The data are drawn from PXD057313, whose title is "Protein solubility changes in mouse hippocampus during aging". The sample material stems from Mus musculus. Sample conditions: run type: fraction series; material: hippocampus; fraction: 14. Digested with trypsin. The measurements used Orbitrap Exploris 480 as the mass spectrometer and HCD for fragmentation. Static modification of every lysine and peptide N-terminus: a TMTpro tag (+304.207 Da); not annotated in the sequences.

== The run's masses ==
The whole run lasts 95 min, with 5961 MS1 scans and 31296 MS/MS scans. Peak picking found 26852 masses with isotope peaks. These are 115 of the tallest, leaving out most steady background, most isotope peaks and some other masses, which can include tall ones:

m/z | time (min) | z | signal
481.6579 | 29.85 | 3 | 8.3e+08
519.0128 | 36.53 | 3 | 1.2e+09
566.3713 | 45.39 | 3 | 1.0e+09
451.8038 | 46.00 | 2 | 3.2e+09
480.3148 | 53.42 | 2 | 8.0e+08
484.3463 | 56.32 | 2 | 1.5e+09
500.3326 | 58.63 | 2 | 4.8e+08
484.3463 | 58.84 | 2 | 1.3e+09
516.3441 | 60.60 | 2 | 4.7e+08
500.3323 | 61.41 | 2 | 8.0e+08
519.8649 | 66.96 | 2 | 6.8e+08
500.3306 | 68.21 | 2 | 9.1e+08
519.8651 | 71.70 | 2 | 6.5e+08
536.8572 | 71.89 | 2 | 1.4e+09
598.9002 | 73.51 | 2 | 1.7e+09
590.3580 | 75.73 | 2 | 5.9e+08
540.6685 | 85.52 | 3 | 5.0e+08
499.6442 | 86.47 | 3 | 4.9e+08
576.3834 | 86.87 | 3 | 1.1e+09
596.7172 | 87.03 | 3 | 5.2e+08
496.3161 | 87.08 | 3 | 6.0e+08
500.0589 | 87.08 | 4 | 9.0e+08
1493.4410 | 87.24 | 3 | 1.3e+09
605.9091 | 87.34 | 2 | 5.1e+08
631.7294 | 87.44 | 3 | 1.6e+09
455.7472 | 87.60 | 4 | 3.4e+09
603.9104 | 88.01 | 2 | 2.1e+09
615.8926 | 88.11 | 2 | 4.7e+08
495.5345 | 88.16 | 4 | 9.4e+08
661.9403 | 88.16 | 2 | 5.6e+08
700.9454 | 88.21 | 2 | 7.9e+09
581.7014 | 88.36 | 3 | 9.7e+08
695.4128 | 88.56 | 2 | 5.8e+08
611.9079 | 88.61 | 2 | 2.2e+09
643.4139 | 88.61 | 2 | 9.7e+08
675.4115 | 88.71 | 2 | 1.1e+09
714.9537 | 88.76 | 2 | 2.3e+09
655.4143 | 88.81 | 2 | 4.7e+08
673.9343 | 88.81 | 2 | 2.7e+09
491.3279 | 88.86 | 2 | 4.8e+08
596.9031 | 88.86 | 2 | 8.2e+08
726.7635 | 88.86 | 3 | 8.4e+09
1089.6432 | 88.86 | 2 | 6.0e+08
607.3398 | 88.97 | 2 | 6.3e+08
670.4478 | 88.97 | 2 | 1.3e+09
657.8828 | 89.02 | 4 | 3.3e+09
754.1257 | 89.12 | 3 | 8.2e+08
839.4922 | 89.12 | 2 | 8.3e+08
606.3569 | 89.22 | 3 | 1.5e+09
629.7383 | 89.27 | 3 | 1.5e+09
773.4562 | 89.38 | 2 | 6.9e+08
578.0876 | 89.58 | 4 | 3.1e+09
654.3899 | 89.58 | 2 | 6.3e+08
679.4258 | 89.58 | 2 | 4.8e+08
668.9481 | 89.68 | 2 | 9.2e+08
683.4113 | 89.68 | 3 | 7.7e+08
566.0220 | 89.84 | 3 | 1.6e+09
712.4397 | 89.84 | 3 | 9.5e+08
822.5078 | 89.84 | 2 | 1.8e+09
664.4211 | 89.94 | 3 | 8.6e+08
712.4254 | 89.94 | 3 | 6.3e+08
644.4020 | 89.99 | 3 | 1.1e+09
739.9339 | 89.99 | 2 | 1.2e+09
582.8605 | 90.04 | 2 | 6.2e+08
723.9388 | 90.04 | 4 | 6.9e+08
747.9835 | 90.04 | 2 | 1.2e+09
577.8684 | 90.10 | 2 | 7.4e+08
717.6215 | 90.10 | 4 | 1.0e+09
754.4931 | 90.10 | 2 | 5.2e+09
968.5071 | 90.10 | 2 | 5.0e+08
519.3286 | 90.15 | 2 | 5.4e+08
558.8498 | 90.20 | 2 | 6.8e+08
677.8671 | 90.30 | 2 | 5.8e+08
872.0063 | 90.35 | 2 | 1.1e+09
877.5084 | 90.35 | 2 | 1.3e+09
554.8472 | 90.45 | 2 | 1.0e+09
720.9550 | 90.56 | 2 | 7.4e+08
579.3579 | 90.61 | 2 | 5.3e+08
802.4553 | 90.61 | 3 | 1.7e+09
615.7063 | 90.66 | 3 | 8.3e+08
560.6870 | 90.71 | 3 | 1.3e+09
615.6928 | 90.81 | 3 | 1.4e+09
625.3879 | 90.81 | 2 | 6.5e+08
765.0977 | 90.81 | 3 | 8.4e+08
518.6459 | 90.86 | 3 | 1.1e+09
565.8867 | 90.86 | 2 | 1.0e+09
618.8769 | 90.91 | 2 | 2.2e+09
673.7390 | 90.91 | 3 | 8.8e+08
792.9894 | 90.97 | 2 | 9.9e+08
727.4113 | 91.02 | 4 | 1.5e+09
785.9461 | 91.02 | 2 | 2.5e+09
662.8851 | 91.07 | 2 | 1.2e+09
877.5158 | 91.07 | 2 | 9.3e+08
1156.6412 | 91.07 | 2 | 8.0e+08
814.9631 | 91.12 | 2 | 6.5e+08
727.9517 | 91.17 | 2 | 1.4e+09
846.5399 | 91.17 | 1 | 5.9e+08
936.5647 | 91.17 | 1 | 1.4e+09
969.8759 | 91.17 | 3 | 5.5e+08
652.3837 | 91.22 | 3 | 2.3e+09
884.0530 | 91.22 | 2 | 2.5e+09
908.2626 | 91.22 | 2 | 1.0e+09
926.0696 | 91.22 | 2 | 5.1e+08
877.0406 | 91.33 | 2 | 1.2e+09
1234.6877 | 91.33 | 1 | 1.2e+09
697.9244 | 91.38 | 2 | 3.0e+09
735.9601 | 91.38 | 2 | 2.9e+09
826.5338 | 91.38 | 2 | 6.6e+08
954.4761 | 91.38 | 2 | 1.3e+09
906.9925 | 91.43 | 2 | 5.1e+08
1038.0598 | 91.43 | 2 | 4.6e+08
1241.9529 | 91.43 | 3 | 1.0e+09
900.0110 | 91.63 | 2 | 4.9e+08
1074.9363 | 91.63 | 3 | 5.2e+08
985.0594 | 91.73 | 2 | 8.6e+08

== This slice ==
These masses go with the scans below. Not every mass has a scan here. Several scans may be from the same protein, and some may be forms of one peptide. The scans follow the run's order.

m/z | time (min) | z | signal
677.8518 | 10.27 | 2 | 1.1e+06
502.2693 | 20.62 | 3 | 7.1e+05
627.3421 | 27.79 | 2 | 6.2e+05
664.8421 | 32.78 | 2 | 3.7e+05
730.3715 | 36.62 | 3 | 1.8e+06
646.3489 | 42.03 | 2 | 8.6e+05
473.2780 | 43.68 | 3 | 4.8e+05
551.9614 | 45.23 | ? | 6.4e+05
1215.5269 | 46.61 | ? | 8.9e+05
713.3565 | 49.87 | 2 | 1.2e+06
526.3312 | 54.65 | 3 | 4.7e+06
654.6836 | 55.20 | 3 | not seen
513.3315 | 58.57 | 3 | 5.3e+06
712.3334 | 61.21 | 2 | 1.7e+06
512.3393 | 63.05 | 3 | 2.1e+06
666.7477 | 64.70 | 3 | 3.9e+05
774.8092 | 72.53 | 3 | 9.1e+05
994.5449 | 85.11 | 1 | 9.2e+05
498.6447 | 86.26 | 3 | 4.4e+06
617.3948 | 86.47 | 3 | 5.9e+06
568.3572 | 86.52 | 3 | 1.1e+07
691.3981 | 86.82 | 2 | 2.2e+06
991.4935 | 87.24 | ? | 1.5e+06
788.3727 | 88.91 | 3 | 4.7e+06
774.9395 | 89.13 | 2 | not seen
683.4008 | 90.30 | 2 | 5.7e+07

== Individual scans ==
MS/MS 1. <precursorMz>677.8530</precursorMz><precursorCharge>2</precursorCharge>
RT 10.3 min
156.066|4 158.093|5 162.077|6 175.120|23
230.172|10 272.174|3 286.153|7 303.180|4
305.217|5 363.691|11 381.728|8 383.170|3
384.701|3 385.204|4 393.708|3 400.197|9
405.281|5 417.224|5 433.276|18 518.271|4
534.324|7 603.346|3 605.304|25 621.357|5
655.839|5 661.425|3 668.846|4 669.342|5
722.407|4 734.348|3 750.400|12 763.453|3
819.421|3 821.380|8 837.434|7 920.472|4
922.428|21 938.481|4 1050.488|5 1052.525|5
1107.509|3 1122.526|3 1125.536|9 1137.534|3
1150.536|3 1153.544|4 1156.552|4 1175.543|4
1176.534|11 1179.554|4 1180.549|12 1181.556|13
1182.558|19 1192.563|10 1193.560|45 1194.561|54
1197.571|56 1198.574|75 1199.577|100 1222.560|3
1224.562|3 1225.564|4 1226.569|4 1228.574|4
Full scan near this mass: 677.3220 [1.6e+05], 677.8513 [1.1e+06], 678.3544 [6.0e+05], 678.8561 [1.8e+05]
Proposed peptide: QTSESTNQR
P(correct): 0.99
Interpreted peaks: [(605.30, "y5"), (175.12, "y1"), (922.43, "y8"), (433.28, "b1"), (750.40, "b4"), (400.20, "y3-NH3"), (821.38, "y7"), (837.43, "b5"), (286.15, "y2-NH3"), (534.32, "b2"), (417.22, "y3"), (158.09, "y1-NH3"), (669.34, "prec-NH3^2"), (405.28, "a1"), (1052.53, "b7"), (621.36, "b3"), (305.22, "tag ion"), (938.48, "b6"), (303.18, "y2"), (920.47, "b6-H2O"), (518.27, "y4"), (722.41, "a4"), (668.85, "prec-H2O^2"), (819.42, "b5-H2O"), (734.35, "y6"), (603.35, "b3-H2O")]

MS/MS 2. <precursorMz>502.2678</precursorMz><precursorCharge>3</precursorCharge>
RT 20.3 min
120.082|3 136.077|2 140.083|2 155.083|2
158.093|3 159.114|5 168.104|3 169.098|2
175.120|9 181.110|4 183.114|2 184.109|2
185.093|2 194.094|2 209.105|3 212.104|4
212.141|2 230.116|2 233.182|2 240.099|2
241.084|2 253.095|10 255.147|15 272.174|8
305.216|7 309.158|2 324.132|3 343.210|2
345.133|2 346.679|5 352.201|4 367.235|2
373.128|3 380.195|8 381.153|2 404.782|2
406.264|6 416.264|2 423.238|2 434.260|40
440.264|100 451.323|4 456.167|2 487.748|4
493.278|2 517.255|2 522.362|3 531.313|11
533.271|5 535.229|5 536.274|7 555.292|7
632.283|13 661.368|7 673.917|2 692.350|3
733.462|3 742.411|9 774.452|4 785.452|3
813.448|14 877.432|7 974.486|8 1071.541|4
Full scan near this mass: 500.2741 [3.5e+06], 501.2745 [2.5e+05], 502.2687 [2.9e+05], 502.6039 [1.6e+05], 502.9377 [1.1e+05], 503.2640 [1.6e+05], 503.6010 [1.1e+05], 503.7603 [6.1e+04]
Proposed peptide: EPPGGAHDPAPR
P(correct): 0.99
Interpreted peaks: [(440.26, "y4"), (434.26, "b1"), (255.15, "y2-NH3"), (813.45, "b6"), (531.31, "b2"), (253.10, "int(HD)"), (742.41, "b5"), (175.12, "y1"), (974.49, "y10"), (272.17, "y2"), (380.20, "int(PPGGA)"), (877.43, "y9"), (305.22, "tag ion"), (536.27, "y11^2"), (555.29, "y5"), (406.26, "a1"), (346.68, "y6^2"), (535.23, "int(PGGAHD)"), (533.27, "b8^2"), (181.11, "int(AH-CO)"), (487.75, "y10^2"), (212.10, "int(PGG)"), (1071.54, "y11"), (158.09, "y1-NH3"), (692.35, "y6"), (209.11, "int(AH)"), (324.13, "int(AHD)"), (785.45, "a6"), (169.10, "int(PA)"), (309.16, "int(PPGG)"), (381.15, "int(GAHD)"), (155.08, "int(PG)"), (343.21, "y3"), (517.26, "int(PPGGAH)"), (423.24, "y4-NH3")]

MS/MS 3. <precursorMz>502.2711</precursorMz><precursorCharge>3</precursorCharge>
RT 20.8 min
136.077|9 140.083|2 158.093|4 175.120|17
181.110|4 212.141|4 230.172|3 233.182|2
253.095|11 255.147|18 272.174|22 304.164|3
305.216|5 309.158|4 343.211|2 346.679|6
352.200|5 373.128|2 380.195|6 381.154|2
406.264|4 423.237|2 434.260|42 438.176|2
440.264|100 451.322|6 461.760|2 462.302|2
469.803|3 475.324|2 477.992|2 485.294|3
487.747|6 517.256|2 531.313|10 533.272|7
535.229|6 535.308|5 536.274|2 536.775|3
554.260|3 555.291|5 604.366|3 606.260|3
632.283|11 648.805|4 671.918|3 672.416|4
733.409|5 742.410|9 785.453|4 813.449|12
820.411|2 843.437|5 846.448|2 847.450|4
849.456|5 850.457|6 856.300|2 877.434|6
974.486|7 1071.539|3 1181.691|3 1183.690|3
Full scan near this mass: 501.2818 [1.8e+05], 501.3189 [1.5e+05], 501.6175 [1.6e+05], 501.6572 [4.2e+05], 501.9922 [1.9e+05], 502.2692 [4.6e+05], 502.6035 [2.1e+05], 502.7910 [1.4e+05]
The same precursor as scan 2 and at about the same time. The peaks in common include scan 2's y4, y5, y6^2, y9, y10, y10^2, y11 and y11^2.
Proposed peptide: EPPGGAHDPAPR
P(correct): 0.99
Interpreted peaks: [(440.26, "y4"), (434.26, "b1"), (272.17, "y2"), (255.15, "y2-NH3"), (175.12, "y1"), (813.45, "b6"), (253.10, "int(HD)"), (531.31, "b2"), (742.41, "b5"), (533.27, "b8^2"), (974.49, "y10"), (877.43, "y9"), (380.20, "int(PPGGA)"), (346.68, "y6^2"), (535.23, "int(PGGAHD)"), (487.75, "y10^2"), (305.22, "tag ion"), (555.29, "y5"), (785.45, "a6"), (406.26, "a1"), (158.09, "y1-NH3"), (309.16, "int(PPGG)"), (1071.54, "y11"), (536.78, "y11^2 isotope"), (536.27, "y11^2"), (423.24, "y4-NH3"), (381.15, "int(GAHD)"), (517.26, "int(PPGGAH)"), (343.21, "y3"), (820.41, "y8")]

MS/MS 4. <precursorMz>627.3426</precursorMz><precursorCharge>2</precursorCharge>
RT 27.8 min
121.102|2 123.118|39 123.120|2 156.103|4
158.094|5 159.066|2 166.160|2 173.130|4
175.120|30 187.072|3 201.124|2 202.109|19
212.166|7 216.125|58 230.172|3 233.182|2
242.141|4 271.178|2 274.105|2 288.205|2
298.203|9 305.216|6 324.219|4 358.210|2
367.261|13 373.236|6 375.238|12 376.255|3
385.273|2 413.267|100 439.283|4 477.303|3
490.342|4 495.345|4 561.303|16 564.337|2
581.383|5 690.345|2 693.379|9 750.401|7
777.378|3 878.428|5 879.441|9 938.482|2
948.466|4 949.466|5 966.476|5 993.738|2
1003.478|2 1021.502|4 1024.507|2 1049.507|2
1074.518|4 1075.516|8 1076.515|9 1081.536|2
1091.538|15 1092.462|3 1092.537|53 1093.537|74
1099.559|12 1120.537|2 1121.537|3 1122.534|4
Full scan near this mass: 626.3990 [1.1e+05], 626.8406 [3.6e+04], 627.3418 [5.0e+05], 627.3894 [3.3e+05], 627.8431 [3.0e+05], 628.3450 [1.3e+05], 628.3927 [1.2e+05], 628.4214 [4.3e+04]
Proposed peptide: ATSEGESLR
P(correct): 0.99
Interpreted peaks: [(175.12, "y1"), (561.30, "y5"), (375.24, "y3"), (693.38, "b4"), (879.44, "b6"), (750.40, "b5"), (305.22, "tag ion"), (878.43, "y8"), (966.48, "b7"), (158.09, "y1-NH3"), (948.47, "b7-H2O"), (777.38, "y7"), (376.26, "b1"), (477.30, "b2"), (271.18, "y2-NH3"), (358.21, "y3-NH3"), (288.21, "y2"), (564.34, "b3"), (938.48, "a7"), (690.35, "y6")]

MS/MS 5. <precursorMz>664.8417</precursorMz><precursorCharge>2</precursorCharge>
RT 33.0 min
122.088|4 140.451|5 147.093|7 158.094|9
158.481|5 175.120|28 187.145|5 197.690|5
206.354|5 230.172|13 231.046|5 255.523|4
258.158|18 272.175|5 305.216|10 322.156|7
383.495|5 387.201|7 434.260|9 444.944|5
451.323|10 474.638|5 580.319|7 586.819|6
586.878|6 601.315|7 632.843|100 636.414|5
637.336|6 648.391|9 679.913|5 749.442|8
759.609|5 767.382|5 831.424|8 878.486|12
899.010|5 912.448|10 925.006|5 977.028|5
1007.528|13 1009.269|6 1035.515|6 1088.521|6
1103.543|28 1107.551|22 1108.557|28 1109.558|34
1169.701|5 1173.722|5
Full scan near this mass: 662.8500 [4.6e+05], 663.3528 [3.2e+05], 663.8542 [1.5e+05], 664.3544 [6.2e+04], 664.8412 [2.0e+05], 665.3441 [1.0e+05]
Proposed peptide: ETLTEEM[Oxidation]R
P(correct): 0.99
Interpreted peaks: [(632.84, "prec-CH4SO^2"), (175.12, "y1"), (258.16, "y2-CH4SO"), (1007.53, "b6"), (878.49, "b5"), (305.22, "tag ion"), (648.39, "b3"), (158.09, "y1-NH3"), (434.26, "b1"), (831.42, "y7-CH4SO"), (749.44, "b4"), (387.20, "y3-CH4SO"), (322.16, "y2")]

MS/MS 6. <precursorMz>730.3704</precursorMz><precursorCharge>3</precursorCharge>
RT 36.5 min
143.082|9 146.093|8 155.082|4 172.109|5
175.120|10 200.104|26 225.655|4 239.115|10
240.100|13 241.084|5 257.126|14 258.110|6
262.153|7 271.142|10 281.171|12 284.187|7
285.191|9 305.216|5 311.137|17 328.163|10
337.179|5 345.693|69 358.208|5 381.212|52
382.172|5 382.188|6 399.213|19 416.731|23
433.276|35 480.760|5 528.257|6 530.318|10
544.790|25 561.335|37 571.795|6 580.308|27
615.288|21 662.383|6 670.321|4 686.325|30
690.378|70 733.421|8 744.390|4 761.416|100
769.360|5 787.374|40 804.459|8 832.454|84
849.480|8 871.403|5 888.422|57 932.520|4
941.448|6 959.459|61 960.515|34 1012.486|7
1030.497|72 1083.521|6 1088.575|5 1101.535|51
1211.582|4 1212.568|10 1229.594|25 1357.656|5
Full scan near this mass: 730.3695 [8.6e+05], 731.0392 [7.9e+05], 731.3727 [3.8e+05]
Proposed peptide: QQEAAQQAAATTASEHSR
P(correct): 0.99
Interpreted peaks: [(761.42, "b4"), (832.45, "b5"), (1030.50, "y10"), (690.38, "b3"), (959.46, "y9"), (888.42, "y8"), (1101.54, "y11"), (787.37, "y7"), (561.34, "b2"), (433.28, "b1"), (960.52, "b6"), (686.33, "y6"), (200.10, "int(AQ)"), (1229.59, "y12"), (615.29, "y5"), (399.21, "y3"), (257.13, "int(QQ)"), (240.10, "int(QE-H2O)"), (271.14, "int(AAQ)"), (328.16, "int(AQQ)"), (175.12, "y1"), (1212.57, "y12-NH3"), (143.08, "int(AA)"), (733.42, "a4"), (804.46, "a5"), (262.15, "y2"), (1012.49, "y10-H2O"), (258.11, "int(QE)"), (1083.52, "y11-H2O"), (528.26, "y4"), (382.19, "y3-NH3"), (662.38, "a3"), (941.45, "y9-H2O"), (1088.58, "b7"), (305.22, "tag ion"), (871.40, "y8-NH3"), (1357.66, "y13"), (172.11, "int(AQ-CO)"), (769.36, "y7-H2O"), (744.39, "b4-NH3"), (932.52, "a6"), (670.32, "y13-H2O^2"), (1211.58, "y12-H2O")]

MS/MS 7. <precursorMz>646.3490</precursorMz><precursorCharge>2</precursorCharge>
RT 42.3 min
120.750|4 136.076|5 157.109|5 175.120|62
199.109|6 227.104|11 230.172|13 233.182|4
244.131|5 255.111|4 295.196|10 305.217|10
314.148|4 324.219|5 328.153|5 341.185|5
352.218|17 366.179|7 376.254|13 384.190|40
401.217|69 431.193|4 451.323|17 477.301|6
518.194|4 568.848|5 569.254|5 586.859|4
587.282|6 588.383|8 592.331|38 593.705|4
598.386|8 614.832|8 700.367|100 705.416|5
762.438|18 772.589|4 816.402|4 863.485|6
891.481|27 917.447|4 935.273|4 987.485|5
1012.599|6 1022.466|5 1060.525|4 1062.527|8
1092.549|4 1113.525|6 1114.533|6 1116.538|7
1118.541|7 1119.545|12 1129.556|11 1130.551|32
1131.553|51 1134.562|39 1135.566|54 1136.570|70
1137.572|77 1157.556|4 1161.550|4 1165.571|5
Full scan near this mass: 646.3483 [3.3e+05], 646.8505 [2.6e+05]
Proposed peptide: ATDLGEPER
P(correct): 0.99
Interpreted peaks: [(700.37, "y6"), (401.22, "y3"), (175.12, "y1"), (384.19, "y3-NH3"), (592.33, "b3"), (891.48, "b6"), (762.44, "b5"), (376.25, "b1"), (305.22, "tag ion"), (863.49, "a6"), (477.30, "b2"), (587.28, "y5"), (157.11, "y1-H2O"), (705.42, "b4")]

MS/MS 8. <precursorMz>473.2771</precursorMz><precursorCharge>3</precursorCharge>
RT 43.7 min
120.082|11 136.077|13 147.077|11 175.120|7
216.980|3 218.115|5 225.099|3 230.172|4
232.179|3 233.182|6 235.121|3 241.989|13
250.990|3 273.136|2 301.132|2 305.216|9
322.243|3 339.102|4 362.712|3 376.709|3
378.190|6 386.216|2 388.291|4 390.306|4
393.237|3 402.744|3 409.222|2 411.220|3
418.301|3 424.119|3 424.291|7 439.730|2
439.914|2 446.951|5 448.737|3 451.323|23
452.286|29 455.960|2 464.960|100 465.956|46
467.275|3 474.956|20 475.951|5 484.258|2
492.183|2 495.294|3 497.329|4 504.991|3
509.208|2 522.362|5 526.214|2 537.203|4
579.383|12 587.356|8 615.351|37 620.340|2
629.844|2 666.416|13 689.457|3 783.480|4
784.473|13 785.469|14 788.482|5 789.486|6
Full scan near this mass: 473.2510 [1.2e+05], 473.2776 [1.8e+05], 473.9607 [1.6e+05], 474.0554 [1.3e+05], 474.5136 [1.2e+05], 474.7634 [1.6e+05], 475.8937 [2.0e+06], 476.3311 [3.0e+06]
Proposed peptide: FYHSGAK
P(correct): 0.90
Interpreted peaks: [(615.35, "b2"), (452.29, "b1"), (451.32, "y1"), (785.47, "y5-H2O"), (136.08, "immonium Y"), (666.42, "y4"), (579.38, "y3"), (120.08, "immonium F"), (305.22, "tag ion"), (587.36, "a2"), (424.29, "a1"), (522.36, "y2"), (448.74, "b5^2"), (411.22, "b4-H2O^2"), (467.28, "prec-H2O^3"), (376.71, "b3^2"), (393.24, "y5-H2O^2"), (439.73, "b5-H2O^2"), (484.26, "b6^2")]

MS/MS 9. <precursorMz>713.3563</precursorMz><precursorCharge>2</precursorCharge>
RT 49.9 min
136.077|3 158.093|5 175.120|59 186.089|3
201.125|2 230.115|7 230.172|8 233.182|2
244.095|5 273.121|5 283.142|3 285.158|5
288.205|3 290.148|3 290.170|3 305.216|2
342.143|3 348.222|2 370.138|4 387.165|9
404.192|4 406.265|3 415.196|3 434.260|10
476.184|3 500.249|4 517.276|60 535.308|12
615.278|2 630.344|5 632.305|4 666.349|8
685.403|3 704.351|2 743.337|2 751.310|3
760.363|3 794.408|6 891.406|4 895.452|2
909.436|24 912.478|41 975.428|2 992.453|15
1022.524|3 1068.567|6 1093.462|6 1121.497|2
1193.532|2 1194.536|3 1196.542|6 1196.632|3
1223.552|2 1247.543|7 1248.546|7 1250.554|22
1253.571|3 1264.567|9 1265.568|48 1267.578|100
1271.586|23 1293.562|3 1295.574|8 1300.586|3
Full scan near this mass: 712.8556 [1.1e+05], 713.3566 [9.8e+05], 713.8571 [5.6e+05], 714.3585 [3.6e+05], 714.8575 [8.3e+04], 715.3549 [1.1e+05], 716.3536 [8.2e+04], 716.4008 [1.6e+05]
Proposed peptide: ETMQDLNDR
P(correct): 0.99
Interpreted peaks: [(517.28, "y4"), (175.12, "y1"), (909.44, "b5"), (992.45, "y8"), (535.31, "b2"), (434.26, "b1"), (387.17, "y3-NH3"), (666.35, "b3"), (794.41, "b4"), (158.09, "y1-NH3"), (273.12, "y2-NH3"), (632.31, "y5"), (500.25, "y4-NH3"), (891.41, "y7"), (404.19, "y3"), (476.18, "int(TMQD)"), (1022.52, "b6"), (406.27, "a1"), (760.36, "y6"), (290.15, "y2"), (615.28, "y5-NH3"), (975.43, "y8-NH3"), (305.22, "tag ion"), (704.35, "prec-H2O^2"), (743.34, "y6-NH3")]

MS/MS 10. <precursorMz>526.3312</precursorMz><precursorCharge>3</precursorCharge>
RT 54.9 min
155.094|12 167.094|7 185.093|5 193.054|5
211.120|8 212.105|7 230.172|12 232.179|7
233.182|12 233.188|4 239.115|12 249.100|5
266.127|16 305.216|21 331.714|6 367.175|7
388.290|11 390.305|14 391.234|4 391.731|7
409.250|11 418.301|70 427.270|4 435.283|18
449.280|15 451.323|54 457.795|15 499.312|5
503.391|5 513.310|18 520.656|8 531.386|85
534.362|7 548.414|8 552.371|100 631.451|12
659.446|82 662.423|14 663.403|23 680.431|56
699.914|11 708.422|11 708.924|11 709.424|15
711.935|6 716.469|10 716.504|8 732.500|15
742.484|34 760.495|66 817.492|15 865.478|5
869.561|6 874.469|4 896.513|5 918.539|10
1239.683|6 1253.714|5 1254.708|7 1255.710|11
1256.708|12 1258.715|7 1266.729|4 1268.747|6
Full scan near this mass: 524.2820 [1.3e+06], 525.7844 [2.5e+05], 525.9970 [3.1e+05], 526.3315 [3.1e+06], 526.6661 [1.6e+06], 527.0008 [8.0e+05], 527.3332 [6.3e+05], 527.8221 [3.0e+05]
Proposed peptide: LLQTHQTK
P(correct): 0.99
Interpreted peaks: [(552.37, "y2"), (531.39, "b2"), (659.45, "b3"), (418.30, "b1"), (760.50, "b4"), (680.43, "y3"), (451.32, "y1"), (742.48, "b4-H2O"), (663.40, "y3-NH3"), (305.22, "tag ion"), (513.31, "b6^2"), (266.13, "int(HQ)"), (449.28, "b5^2"), (732.50, "a4"), (817.49, "y4"), (662.42, "y3-H2O"), (390.31, "a1"), (239.12, "int(TH)"), (631.45, "a3"), (409.25, "y4^2"), (918.54, "y5"), (211.12, "int(TH-CO)"), (520.66, "prec-NH3^3"), (367.18, "int(QTH)"), (534.36, "y2-H2O"), (331.71, "y3-H2O^2"), (503.39, "a2")]

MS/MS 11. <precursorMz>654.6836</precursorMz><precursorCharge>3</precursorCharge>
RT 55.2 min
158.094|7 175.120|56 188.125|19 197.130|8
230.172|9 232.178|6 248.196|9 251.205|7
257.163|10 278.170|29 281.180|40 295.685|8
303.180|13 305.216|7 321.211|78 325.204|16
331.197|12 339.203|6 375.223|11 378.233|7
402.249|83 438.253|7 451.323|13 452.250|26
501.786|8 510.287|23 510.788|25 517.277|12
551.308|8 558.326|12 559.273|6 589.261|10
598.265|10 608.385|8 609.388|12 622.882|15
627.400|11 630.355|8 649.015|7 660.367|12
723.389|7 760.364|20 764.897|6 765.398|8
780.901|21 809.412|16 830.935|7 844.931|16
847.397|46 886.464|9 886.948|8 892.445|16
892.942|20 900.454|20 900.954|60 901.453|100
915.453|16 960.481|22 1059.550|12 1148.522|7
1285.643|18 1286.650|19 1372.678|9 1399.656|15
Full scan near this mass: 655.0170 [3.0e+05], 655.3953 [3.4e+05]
Proposed peptide: ERSPEVLSGGEDGAVR
P(correct): 0.99
Interpreted peaks: [(402.25, "y4"), (175.12, "y1"), (847.40, "y9"), (452.25, "b5^2"), (960.48, "y10"), (780.90, "b12^2"), (760.36, "y8"), (1286.65, "y13 isotope"), (1285.64, "y13"), (809.41, "b13^2"), (844.93, "b14^2"), (660.37, "b3-NH3"), (558.33, "b7^2"), (517.28, "y5"), (1059.55, "y11"), (257.16, "y2-NH3"), (1372.68, "y14"), (886.46, "b5-NH3"), (295.69, "b2^2"), (501.79, "b6^2"), (765.40, "y15^2 isotope"), (630.36, "b9^2"), (158.09, "y1-NH3"), (305.22, "tag ion"), (723.39, "b11^2"), (764.90, "y15^2"), (339.20, "b3^2")]

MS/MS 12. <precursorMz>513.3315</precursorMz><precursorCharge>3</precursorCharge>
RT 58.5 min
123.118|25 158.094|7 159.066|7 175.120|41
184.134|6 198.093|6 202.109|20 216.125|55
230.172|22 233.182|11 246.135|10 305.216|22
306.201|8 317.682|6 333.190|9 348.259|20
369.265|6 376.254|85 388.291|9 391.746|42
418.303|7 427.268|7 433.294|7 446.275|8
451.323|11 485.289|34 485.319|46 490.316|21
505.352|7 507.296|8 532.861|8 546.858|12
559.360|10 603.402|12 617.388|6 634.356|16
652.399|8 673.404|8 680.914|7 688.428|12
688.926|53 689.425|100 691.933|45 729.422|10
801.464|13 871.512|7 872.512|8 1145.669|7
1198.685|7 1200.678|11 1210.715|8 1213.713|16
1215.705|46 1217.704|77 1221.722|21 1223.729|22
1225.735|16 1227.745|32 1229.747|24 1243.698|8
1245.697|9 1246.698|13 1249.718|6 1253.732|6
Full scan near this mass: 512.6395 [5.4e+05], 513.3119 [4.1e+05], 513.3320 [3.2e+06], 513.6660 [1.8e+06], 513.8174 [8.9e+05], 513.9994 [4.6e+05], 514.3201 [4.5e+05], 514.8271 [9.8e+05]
Proposed peptide: KQNLLASR
P(correct): 0.90
Interpreted peaks: [(175.12, "y1"), (305.22, "tag ion"), (490.32, "b3^2"), (801.46, "y7"), (603.40, "b5^2"), (546.86, "b4^2"), (559.36, "y5"), (333.19, "y3"), (673.40, "y6"), (446.28, "y4"), (433.29, "b2^2"), (158.09, "y1-NH3"), (369.27, "b1^2")]

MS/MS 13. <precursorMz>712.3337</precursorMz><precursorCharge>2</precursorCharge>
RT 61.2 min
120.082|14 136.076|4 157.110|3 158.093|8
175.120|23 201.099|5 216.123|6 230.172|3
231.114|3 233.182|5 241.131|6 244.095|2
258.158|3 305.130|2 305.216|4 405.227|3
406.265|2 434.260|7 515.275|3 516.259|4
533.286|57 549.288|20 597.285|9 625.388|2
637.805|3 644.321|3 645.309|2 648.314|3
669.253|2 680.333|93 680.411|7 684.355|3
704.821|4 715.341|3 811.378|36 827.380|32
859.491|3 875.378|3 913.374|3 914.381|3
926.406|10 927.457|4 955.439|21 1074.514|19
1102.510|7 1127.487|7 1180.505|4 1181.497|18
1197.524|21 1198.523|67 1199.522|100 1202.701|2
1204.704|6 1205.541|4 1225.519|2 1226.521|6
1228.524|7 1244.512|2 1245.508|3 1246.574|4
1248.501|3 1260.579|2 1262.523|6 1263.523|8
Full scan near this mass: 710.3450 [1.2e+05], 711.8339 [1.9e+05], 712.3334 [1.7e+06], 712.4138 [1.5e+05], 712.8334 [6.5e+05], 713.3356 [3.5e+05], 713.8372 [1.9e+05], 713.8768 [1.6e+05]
Proposed peptide: EDYDQFM[Oxidation]R
P(correct): 0.99
Interpreted peaks: [(680.33, "prec-CH4SO^2"), (533.29, "y4-CH4SO"), (811.38, "y6-CH4SO"), (827.38, "b4"), (175.12, "y1"), (955.44, "b5"), (549.29, "b2"), (1074.51, "a6"), (120.08, "immonium F"), (926.41, "y7-CH4SO"), (597.29, "y4"), (158.09, "y1-NH3"), (434.26, "b1"), (1102.51, "b6"), (305.22, "tag ion"), (136.08, "immonium Y"), (875.38, "y6"), (258.16, "y2-CH4SO"), (405.23, "y3-CH4SO"), (684.36, "a3"), (157.11, "y1-H2O"), (648.31, "y5-CH4SO"), (305.13, "y2-NH3"), (406.27, "a1")]

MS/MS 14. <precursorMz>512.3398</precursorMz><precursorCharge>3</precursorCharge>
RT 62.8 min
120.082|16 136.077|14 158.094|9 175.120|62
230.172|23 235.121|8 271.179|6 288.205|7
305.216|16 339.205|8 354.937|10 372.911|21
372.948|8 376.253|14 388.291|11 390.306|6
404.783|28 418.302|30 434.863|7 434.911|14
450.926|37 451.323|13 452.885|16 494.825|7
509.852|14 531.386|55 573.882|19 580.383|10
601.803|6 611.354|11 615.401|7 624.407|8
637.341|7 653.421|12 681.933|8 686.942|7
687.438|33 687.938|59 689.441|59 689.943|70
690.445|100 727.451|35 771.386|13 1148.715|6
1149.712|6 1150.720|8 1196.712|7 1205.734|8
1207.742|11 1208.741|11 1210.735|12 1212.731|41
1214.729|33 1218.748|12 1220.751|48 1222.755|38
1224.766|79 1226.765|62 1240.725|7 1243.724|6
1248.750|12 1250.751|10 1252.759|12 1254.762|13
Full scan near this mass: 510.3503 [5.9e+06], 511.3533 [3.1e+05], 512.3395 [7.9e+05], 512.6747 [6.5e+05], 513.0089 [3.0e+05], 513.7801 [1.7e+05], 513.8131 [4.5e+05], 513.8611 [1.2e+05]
Proposed peptide: AKPLQTLR
P(correct): 0.99
Interpreted peaks: [(175.12, "y1"), (727.45, "y6"), (404.78, "b2^2"), (573.88, "b5^2"), (305.22, "tag ion"), (376.25, "b1"), (509.85, "b4^2"), (580.38, "y7^2"), (158.09, "y1-NH3"), (624.41, "b6^2"), (288.21, "y2"), (615.40, "b6-H2O^2"), (271.18, "y2-NH3")]

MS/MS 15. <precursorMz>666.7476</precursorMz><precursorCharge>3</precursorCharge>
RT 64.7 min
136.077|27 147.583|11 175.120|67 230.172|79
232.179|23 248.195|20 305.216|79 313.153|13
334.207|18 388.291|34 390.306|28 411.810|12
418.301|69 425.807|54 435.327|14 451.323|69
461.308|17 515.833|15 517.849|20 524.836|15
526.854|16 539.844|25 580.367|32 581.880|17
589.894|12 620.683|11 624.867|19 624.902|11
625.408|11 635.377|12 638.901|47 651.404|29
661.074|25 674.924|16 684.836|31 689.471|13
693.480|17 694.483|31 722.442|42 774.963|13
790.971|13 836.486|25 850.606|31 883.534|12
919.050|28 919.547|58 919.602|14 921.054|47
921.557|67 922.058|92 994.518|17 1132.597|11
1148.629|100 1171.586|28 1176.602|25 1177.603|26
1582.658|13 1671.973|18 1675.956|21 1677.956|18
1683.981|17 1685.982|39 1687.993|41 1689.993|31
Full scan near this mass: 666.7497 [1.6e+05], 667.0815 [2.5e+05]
Proposed peptide: LKPSQNAAEK
P(correct): 0.99
Interpreted peaks: [(1148.63, "y8"), (305.22, "tag ion"), (451.32, "y1"), (418.30, "b1"), (425.81, "b2^2"), (638.90, "b6^2"), (722.44, "y4"), (580.37, "y2"), (850.61, "b2"), (651.40, "y3"), (390.31, "a1"), (836.49, "y5"), (661.07, "prec-NH3^3"), (517.85, "b4^2"), (581.88, "b5^2"), (790.97, "y9^2"), (313.15, "int(PSQ)")]

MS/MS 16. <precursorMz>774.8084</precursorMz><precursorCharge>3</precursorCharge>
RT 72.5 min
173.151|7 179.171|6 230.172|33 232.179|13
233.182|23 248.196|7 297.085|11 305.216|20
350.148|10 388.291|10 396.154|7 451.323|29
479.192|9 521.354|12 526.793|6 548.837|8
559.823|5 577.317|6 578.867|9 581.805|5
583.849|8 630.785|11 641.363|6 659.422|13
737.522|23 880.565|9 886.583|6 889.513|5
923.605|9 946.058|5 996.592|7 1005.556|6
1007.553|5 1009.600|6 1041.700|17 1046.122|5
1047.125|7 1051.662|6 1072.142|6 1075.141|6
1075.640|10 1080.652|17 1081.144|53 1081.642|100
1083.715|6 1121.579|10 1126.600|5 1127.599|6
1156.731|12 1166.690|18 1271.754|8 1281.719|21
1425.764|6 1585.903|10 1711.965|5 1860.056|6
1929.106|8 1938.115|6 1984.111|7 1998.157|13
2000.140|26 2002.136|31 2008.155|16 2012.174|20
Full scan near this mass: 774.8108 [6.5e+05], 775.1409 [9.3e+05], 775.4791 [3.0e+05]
Proposed peptide: KWQDDTGKK
P(correct): 0.99
Interpreted peaks: [(451.32, "y1"), (737.52, "b1"), (1281.72, "b5"), (305.22, "tag ion"), (1166.69, "b4"), (1041.70, "y4"), (1156.73, "y5"), (521.35, "y4^2"), (1585.90, "y8"), (923.61, "b2"), (578.87, "y5^2"), (1271.75, "y6"), (583.85, "b4^2"), (1051.66, "b3"), (641.36, "b5^2")]

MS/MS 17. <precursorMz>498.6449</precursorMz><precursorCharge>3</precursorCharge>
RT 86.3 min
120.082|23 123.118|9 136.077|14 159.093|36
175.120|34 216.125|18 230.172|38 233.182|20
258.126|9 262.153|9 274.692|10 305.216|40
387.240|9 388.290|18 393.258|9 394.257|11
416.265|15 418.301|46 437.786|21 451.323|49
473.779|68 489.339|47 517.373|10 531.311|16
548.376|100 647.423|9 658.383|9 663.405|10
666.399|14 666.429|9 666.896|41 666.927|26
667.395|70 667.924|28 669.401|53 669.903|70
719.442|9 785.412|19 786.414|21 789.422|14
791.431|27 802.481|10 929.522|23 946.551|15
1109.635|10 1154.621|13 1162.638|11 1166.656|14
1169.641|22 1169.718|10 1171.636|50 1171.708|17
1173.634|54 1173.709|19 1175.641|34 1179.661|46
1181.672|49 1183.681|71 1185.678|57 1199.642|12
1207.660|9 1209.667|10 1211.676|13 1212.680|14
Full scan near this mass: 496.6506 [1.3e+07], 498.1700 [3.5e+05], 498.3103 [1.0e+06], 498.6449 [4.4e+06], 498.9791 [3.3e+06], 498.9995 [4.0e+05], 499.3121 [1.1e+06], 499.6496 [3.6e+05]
Proposed peptide: LAWRDPK
P(correct): 0.95
Interpreted peaks: [(548.38, "y2"), (473.78, "b5^2"), (451.32, "y1"), (489.34, "b2"), (418.30, "b1"), (305.22, "tag ion"), (159.09, "immonium W"), (929.52, "b5-NH3"), (946.55, "b5"), (416.27, "b4^2"), (802.48, "y4-NH3"), (663.41, "y3"), (274.69, "y2^2"), (647.42, "a3")]

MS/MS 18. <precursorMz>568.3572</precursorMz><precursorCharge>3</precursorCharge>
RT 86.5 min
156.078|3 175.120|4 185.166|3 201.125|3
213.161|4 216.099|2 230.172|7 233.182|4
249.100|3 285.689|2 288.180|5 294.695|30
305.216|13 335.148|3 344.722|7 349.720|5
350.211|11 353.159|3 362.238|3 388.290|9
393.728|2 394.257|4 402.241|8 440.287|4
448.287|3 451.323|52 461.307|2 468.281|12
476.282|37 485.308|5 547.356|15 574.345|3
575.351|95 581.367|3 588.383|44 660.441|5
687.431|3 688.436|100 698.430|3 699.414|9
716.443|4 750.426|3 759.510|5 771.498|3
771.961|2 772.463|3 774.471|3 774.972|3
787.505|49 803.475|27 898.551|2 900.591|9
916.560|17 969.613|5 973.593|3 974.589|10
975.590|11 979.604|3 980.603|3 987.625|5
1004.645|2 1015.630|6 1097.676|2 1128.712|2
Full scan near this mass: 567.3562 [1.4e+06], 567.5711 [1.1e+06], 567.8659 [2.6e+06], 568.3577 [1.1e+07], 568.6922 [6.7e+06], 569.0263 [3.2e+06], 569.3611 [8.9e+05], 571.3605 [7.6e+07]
Proposed peptide: GNVLVLSQHK
P(correct): 0.99
Interpreted peaks: [(688.44, "b4"), (575.35, "b3"), (451.32, "y1"), (787.51, "b5"), (588.38, "y2"), (476.28, "b2"), (294.70, "y2^2"), (803.48, "y4"), (916.56, "y5"), (547.36, "a3"), (305.22, "tag ion"), (350.21, "y3-NH3^2"), (900.59, "b6"), (699.41, "y3-NH3"), (402.24, "y4^2"), (1015.63, "y6"), (969.61, "b7-H2O"), (759.51, "a5"), (987.63, "b7"), (660.44, "a4"), (213.16, "int(VL)"), (716.44, "y3"), (362.24, "b1"), (698.43, "y3-H2O"), (201.13, "int(LS)"), (185.17, "int(VL-CO)"), (353.16, "int(SQH)"), (335.15, "int(SQH-H2O)"), (448.29, "a2"), (898.55, "y5-H2O"), (1128.71, "y7"), (1097.68, "b8-H2O"), (393.73, "y4-NH3^2"), (216.10, "int(SQ)")]

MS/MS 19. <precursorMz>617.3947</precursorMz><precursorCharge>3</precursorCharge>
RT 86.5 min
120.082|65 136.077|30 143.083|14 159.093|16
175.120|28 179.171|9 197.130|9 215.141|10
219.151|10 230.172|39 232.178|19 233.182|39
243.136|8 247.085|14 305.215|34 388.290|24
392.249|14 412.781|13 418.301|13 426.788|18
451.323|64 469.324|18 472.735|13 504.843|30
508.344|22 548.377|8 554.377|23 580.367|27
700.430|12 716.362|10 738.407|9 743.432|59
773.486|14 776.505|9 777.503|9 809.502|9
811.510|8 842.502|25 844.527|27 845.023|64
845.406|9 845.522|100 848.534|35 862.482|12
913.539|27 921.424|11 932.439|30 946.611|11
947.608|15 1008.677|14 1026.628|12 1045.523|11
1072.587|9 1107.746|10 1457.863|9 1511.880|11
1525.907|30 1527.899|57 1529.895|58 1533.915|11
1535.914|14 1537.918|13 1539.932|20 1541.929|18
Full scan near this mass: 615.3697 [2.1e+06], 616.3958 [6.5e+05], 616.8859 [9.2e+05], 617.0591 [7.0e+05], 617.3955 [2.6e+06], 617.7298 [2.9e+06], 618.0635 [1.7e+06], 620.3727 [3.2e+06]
Proposed peptide: SKIAVYEK
P(correct): 0.99
Interpreted peaks: [(451.32, "y1"), (743.43, "y3"), (305.22, "tag ion"), (136.08, "immonium Y"), (504.84, "b4^2"), (913.54, "y5"), (580.37, "y2"), (842.50, "y4"), (554.38, "b5^2"), (469.32, "b3^2"), (1008.68, "b4"), (392.25, "b1"), (412.78, "b2^2"), (1026.63, "y6"), (700.43, "b7^2"), (1107.75, "b5")]

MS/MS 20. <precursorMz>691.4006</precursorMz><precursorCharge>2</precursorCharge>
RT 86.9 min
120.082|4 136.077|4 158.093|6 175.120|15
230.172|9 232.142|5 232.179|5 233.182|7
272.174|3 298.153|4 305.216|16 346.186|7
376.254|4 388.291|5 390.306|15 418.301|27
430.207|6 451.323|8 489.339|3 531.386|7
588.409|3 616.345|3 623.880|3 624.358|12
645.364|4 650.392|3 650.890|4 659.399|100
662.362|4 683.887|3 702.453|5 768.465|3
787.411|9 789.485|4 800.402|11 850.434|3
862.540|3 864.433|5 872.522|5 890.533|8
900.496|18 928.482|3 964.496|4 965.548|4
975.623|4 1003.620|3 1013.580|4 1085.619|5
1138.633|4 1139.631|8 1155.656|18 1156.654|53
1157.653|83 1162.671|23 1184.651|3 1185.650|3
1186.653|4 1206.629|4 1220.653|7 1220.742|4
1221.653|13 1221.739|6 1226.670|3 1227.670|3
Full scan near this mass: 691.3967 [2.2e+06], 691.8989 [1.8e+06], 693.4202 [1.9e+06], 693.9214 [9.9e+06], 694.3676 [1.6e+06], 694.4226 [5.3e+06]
Proposed peptide: ILGNSTLM[Oxidation]GR
P(correct): 0.99
Interpreted peaks: [(659.40, "prec-CH4SO^2"), (418.30, "b1"), (900.50, "y9-CH4SO"), (305.22, "tag ion"), (175.12, "y1"), (390.31, "a1"), (787.41, "y8-CH4SO"), (890.53, "b6"), (531.39, "b2"), (158.09, "y1-NH3"), (872.52, "b6-H2O"), (702.45, "b4"), (232.14, "y2"), (975.62, "a7"), (789.49, "b5"), (964.50, "y9"), (862.54, "a6"), (588.41, "b3"), (1003.62, "b7"), (616.35, "y6-CH4SO")]

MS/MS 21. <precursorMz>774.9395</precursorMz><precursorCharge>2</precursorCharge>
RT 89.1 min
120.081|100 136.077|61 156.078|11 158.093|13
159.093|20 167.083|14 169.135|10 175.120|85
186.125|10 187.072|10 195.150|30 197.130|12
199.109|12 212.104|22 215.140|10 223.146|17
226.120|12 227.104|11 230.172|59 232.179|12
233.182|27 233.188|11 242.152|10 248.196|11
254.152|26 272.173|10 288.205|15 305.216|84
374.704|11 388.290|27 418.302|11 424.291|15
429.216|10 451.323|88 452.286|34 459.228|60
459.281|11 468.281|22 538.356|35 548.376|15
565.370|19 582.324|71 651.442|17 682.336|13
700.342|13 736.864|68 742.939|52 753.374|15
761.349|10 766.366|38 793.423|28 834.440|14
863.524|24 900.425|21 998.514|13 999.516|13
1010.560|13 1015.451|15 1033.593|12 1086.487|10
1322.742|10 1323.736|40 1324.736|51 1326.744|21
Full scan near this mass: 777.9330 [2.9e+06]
Proposed peptide: FSM[Oxidation]PDLSK
P(correct): 0.99
Interpreted peaks: [(120.08, "immonium F"), (451.32, "y1"), (305.22, "tag ion"), (742.94, "prec-CH4SO^2"), (538.36, "y2"), (452.29, "b1"), (863.52, "y5"), (651.44, "y3"), (424.29, "a1"), (834.44, "b5-CH4SO"), (1010.56, "y6"), (1033.59, "y7-CH4SO")]

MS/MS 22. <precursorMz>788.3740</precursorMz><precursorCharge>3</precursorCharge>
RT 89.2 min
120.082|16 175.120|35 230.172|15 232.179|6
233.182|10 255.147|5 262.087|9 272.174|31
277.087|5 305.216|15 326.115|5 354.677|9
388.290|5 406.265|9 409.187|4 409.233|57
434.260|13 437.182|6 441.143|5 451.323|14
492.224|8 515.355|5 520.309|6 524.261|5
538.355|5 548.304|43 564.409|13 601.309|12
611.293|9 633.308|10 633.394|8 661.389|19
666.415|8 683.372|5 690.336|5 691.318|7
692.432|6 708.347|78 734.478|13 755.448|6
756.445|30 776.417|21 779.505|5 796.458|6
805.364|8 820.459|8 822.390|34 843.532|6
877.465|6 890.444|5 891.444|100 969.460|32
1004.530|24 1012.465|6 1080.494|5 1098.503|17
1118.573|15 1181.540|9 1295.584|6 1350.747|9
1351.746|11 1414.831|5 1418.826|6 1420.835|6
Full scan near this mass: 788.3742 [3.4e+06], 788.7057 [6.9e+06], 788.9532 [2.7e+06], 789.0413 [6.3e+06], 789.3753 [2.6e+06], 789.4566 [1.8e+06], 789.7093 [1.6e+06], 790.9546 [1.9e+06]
Proposed peptide: ENIDDLNM[Oxidation]EFNPSDHPR
P(correct): 0.99
Interpreted peaks: [(891.44, "b5"), (708.35, "y6"), (409.23, "y3"), (548.30, "b2"), (175.12, "y1"), (822.39, "y7"), (969.46, "y8"), (272.17, "y2"), (1004.53, "b6"), (776.42, "b4"), (661.39, "b3"), (1098.50, "y9"), (120.08, "immonium F"), (305.22, "tag ion"), (1118.57, "b7"), (434.26, "b1"), (354.68, "y6^2"), (611.29, "y5"), (1181.54, "y10-CH4SO"), (406.27, "a1"), (262.09, "int(NM[Oxidation])"), (805.36, "y7-NH3"), (633.39, "a3"), (691.32, "y6-NH3"), (1295.58, "y11-CH4SO"), (437.18, "int(PSDH)"), (520.31, "a2"), (524.26, "y4"), (255.15, "y2-NH3"), (277.09, "int(M[Oxidation]E)"), (690.34, "y6-H2O"), (1080.49, "y9-H2O")]

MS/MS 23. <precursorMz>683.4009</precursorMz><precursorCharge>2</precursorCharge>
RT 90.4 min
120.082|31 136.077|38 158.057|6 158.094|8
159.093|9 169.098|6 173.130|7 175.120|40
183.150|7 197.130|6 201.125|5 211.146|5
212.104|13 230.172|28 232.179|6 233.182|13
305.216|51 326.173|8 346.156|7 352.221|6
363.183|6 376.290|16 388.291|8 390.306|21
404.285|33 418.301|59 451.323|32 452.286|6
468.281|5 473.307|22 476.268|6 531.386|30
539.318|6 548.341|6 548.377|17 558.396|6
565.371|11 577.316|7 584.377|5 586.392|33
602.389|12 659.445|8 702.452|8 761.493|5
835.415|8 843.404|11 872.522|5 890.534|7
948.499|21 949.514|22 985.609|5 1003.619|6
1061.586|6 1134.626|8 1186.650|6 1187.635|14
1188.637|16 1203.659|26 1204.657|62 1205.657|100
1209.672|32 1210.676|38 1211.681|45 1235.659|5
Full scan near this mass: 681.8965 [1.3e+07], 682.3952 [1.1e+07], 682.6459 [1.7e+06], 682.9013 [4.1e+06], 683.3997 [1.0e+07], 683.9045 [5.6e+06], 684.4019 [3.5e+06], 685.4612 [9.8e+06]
Against scan 20, this peptide measures about 16.00 Da lighter. Shared peaks include scan 20's b1, b2, b4, b6, b7 and y1. Moved by the same mass: scan 20's y9 to 948.50.
Proposed peptide: ILGNSTLMGR
P(correct): 0.99
Interpreted peaks: [(418.30, "b1"), (305.22, "tag ion"), (175.12, "y1"), (531.39, "b2"), (948.50, "y9"), (390.31, "a1"), (835.42, "y8"), (158.09, "y1-NH3"), (702.45, "b4"), (577.32, "y5"), (890.53, "b6"), (346.16, "y3-NH3"), (476.27, "y4"), (1003.62, "b7"), (363.18, "y3"), (872.52, "b6-H2O"), (985.61, "b7-H2O")]

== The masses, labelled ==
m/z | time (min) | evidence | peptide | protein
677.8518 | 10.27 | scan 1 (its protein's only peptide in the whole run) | QTSESTNQR | Tmed9 (rests on one peptide)
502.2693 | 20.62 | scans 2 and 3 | EPPGGAHDPAPR | Cacna1a
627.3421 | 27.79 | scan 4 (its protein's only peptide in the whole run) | ATSEGESLR | Speg (rests on one peptide)
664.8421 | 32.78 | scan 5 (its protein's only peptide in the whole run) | ETLTEEM[Oxidation]R | Ppp1r21 (rests on one peptide)
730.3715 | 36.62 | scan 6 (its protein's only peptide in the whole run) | QQEAAQQAAATTASEHSR | Scn1a (rests on one peptide)
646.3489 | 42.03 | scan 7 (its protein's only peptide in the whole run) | ATDLGEPER | Tsc22d1 (rests on one peptide)
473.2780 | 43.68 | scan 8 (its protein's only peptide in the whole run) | FYHSGAK | Zc3h6 (rests on one peptide)
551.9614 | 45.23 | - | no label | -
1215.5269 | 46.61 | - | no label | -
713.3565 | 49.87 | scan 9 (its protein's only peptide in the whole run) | ETMQDLNDR | Krt18 (or a close relative) (rests on one peptide)
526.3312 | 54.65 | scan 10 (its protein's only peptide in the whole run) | LLQTHQTK | Kcnj10 (rests on one peptide)
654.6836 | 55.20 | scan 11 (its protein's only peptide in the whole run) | ERSPEVLSGGEDGAVR | Thoc6 (rests on one peptide)
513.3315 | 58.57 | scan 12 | KQNLLASR | Cacna1a
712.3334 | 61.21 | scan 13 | EDYDQFM[Oxidation]R | Prickle2
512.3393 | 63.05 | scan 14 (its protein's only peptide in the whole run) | AKPLQTLR | Btbd8 (rests on one peptide)
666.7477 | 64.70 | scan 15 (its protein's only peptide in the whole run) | LKPSQNAAEK | Khdc4 (rests on one peptide)
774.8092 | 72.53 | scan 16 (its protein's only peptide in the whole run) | KWQDDTGKK | Rpl3 (rests on one peptide)
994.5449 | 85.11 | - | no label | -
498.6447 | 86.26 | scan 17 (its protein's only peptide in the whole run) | LAWRDPK | Cspg4 (rests on one peptide)
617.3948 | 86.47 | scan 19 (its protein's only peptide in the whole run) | SKIAVYEK | a variant or close relative of Gria2 (rests on one peptide)
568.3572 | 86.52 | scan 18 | GNVLVLSQHK | Pum1
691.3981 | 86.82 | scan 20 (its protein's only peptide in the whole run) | ILGNSTLM[Oxidation]GR | Rimbp2 (rests on one peptide)
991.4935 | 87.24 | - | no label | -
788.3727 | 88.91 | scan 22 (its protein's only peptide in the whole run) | ENIDDLNM[Oxidation]EFNPSDHPR | Ccny (rests on one peptide)
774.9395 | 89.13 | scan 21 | FSM[Oxidation]PDLSK | Prickle2
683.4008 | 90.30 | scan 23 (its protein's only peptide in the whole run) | ILGNSTLMGR | Rimbp2 (rests on one peptide)

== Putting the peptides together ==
- Scans 2, 3 and 12: 2 peptides of Voltage-dependent P/Q-type calcium channel subunit alpha-1A (Cacna1a, P97445). These scans cover residues 786-793 and 2306-2317 of its 2368 residues.
- Scans 13 and 21: 2 peptides of Prickle-like protein 2 (Prickle2, Q80Y24). These scans cover residues 571-578 and 722-729 of its 845 residues.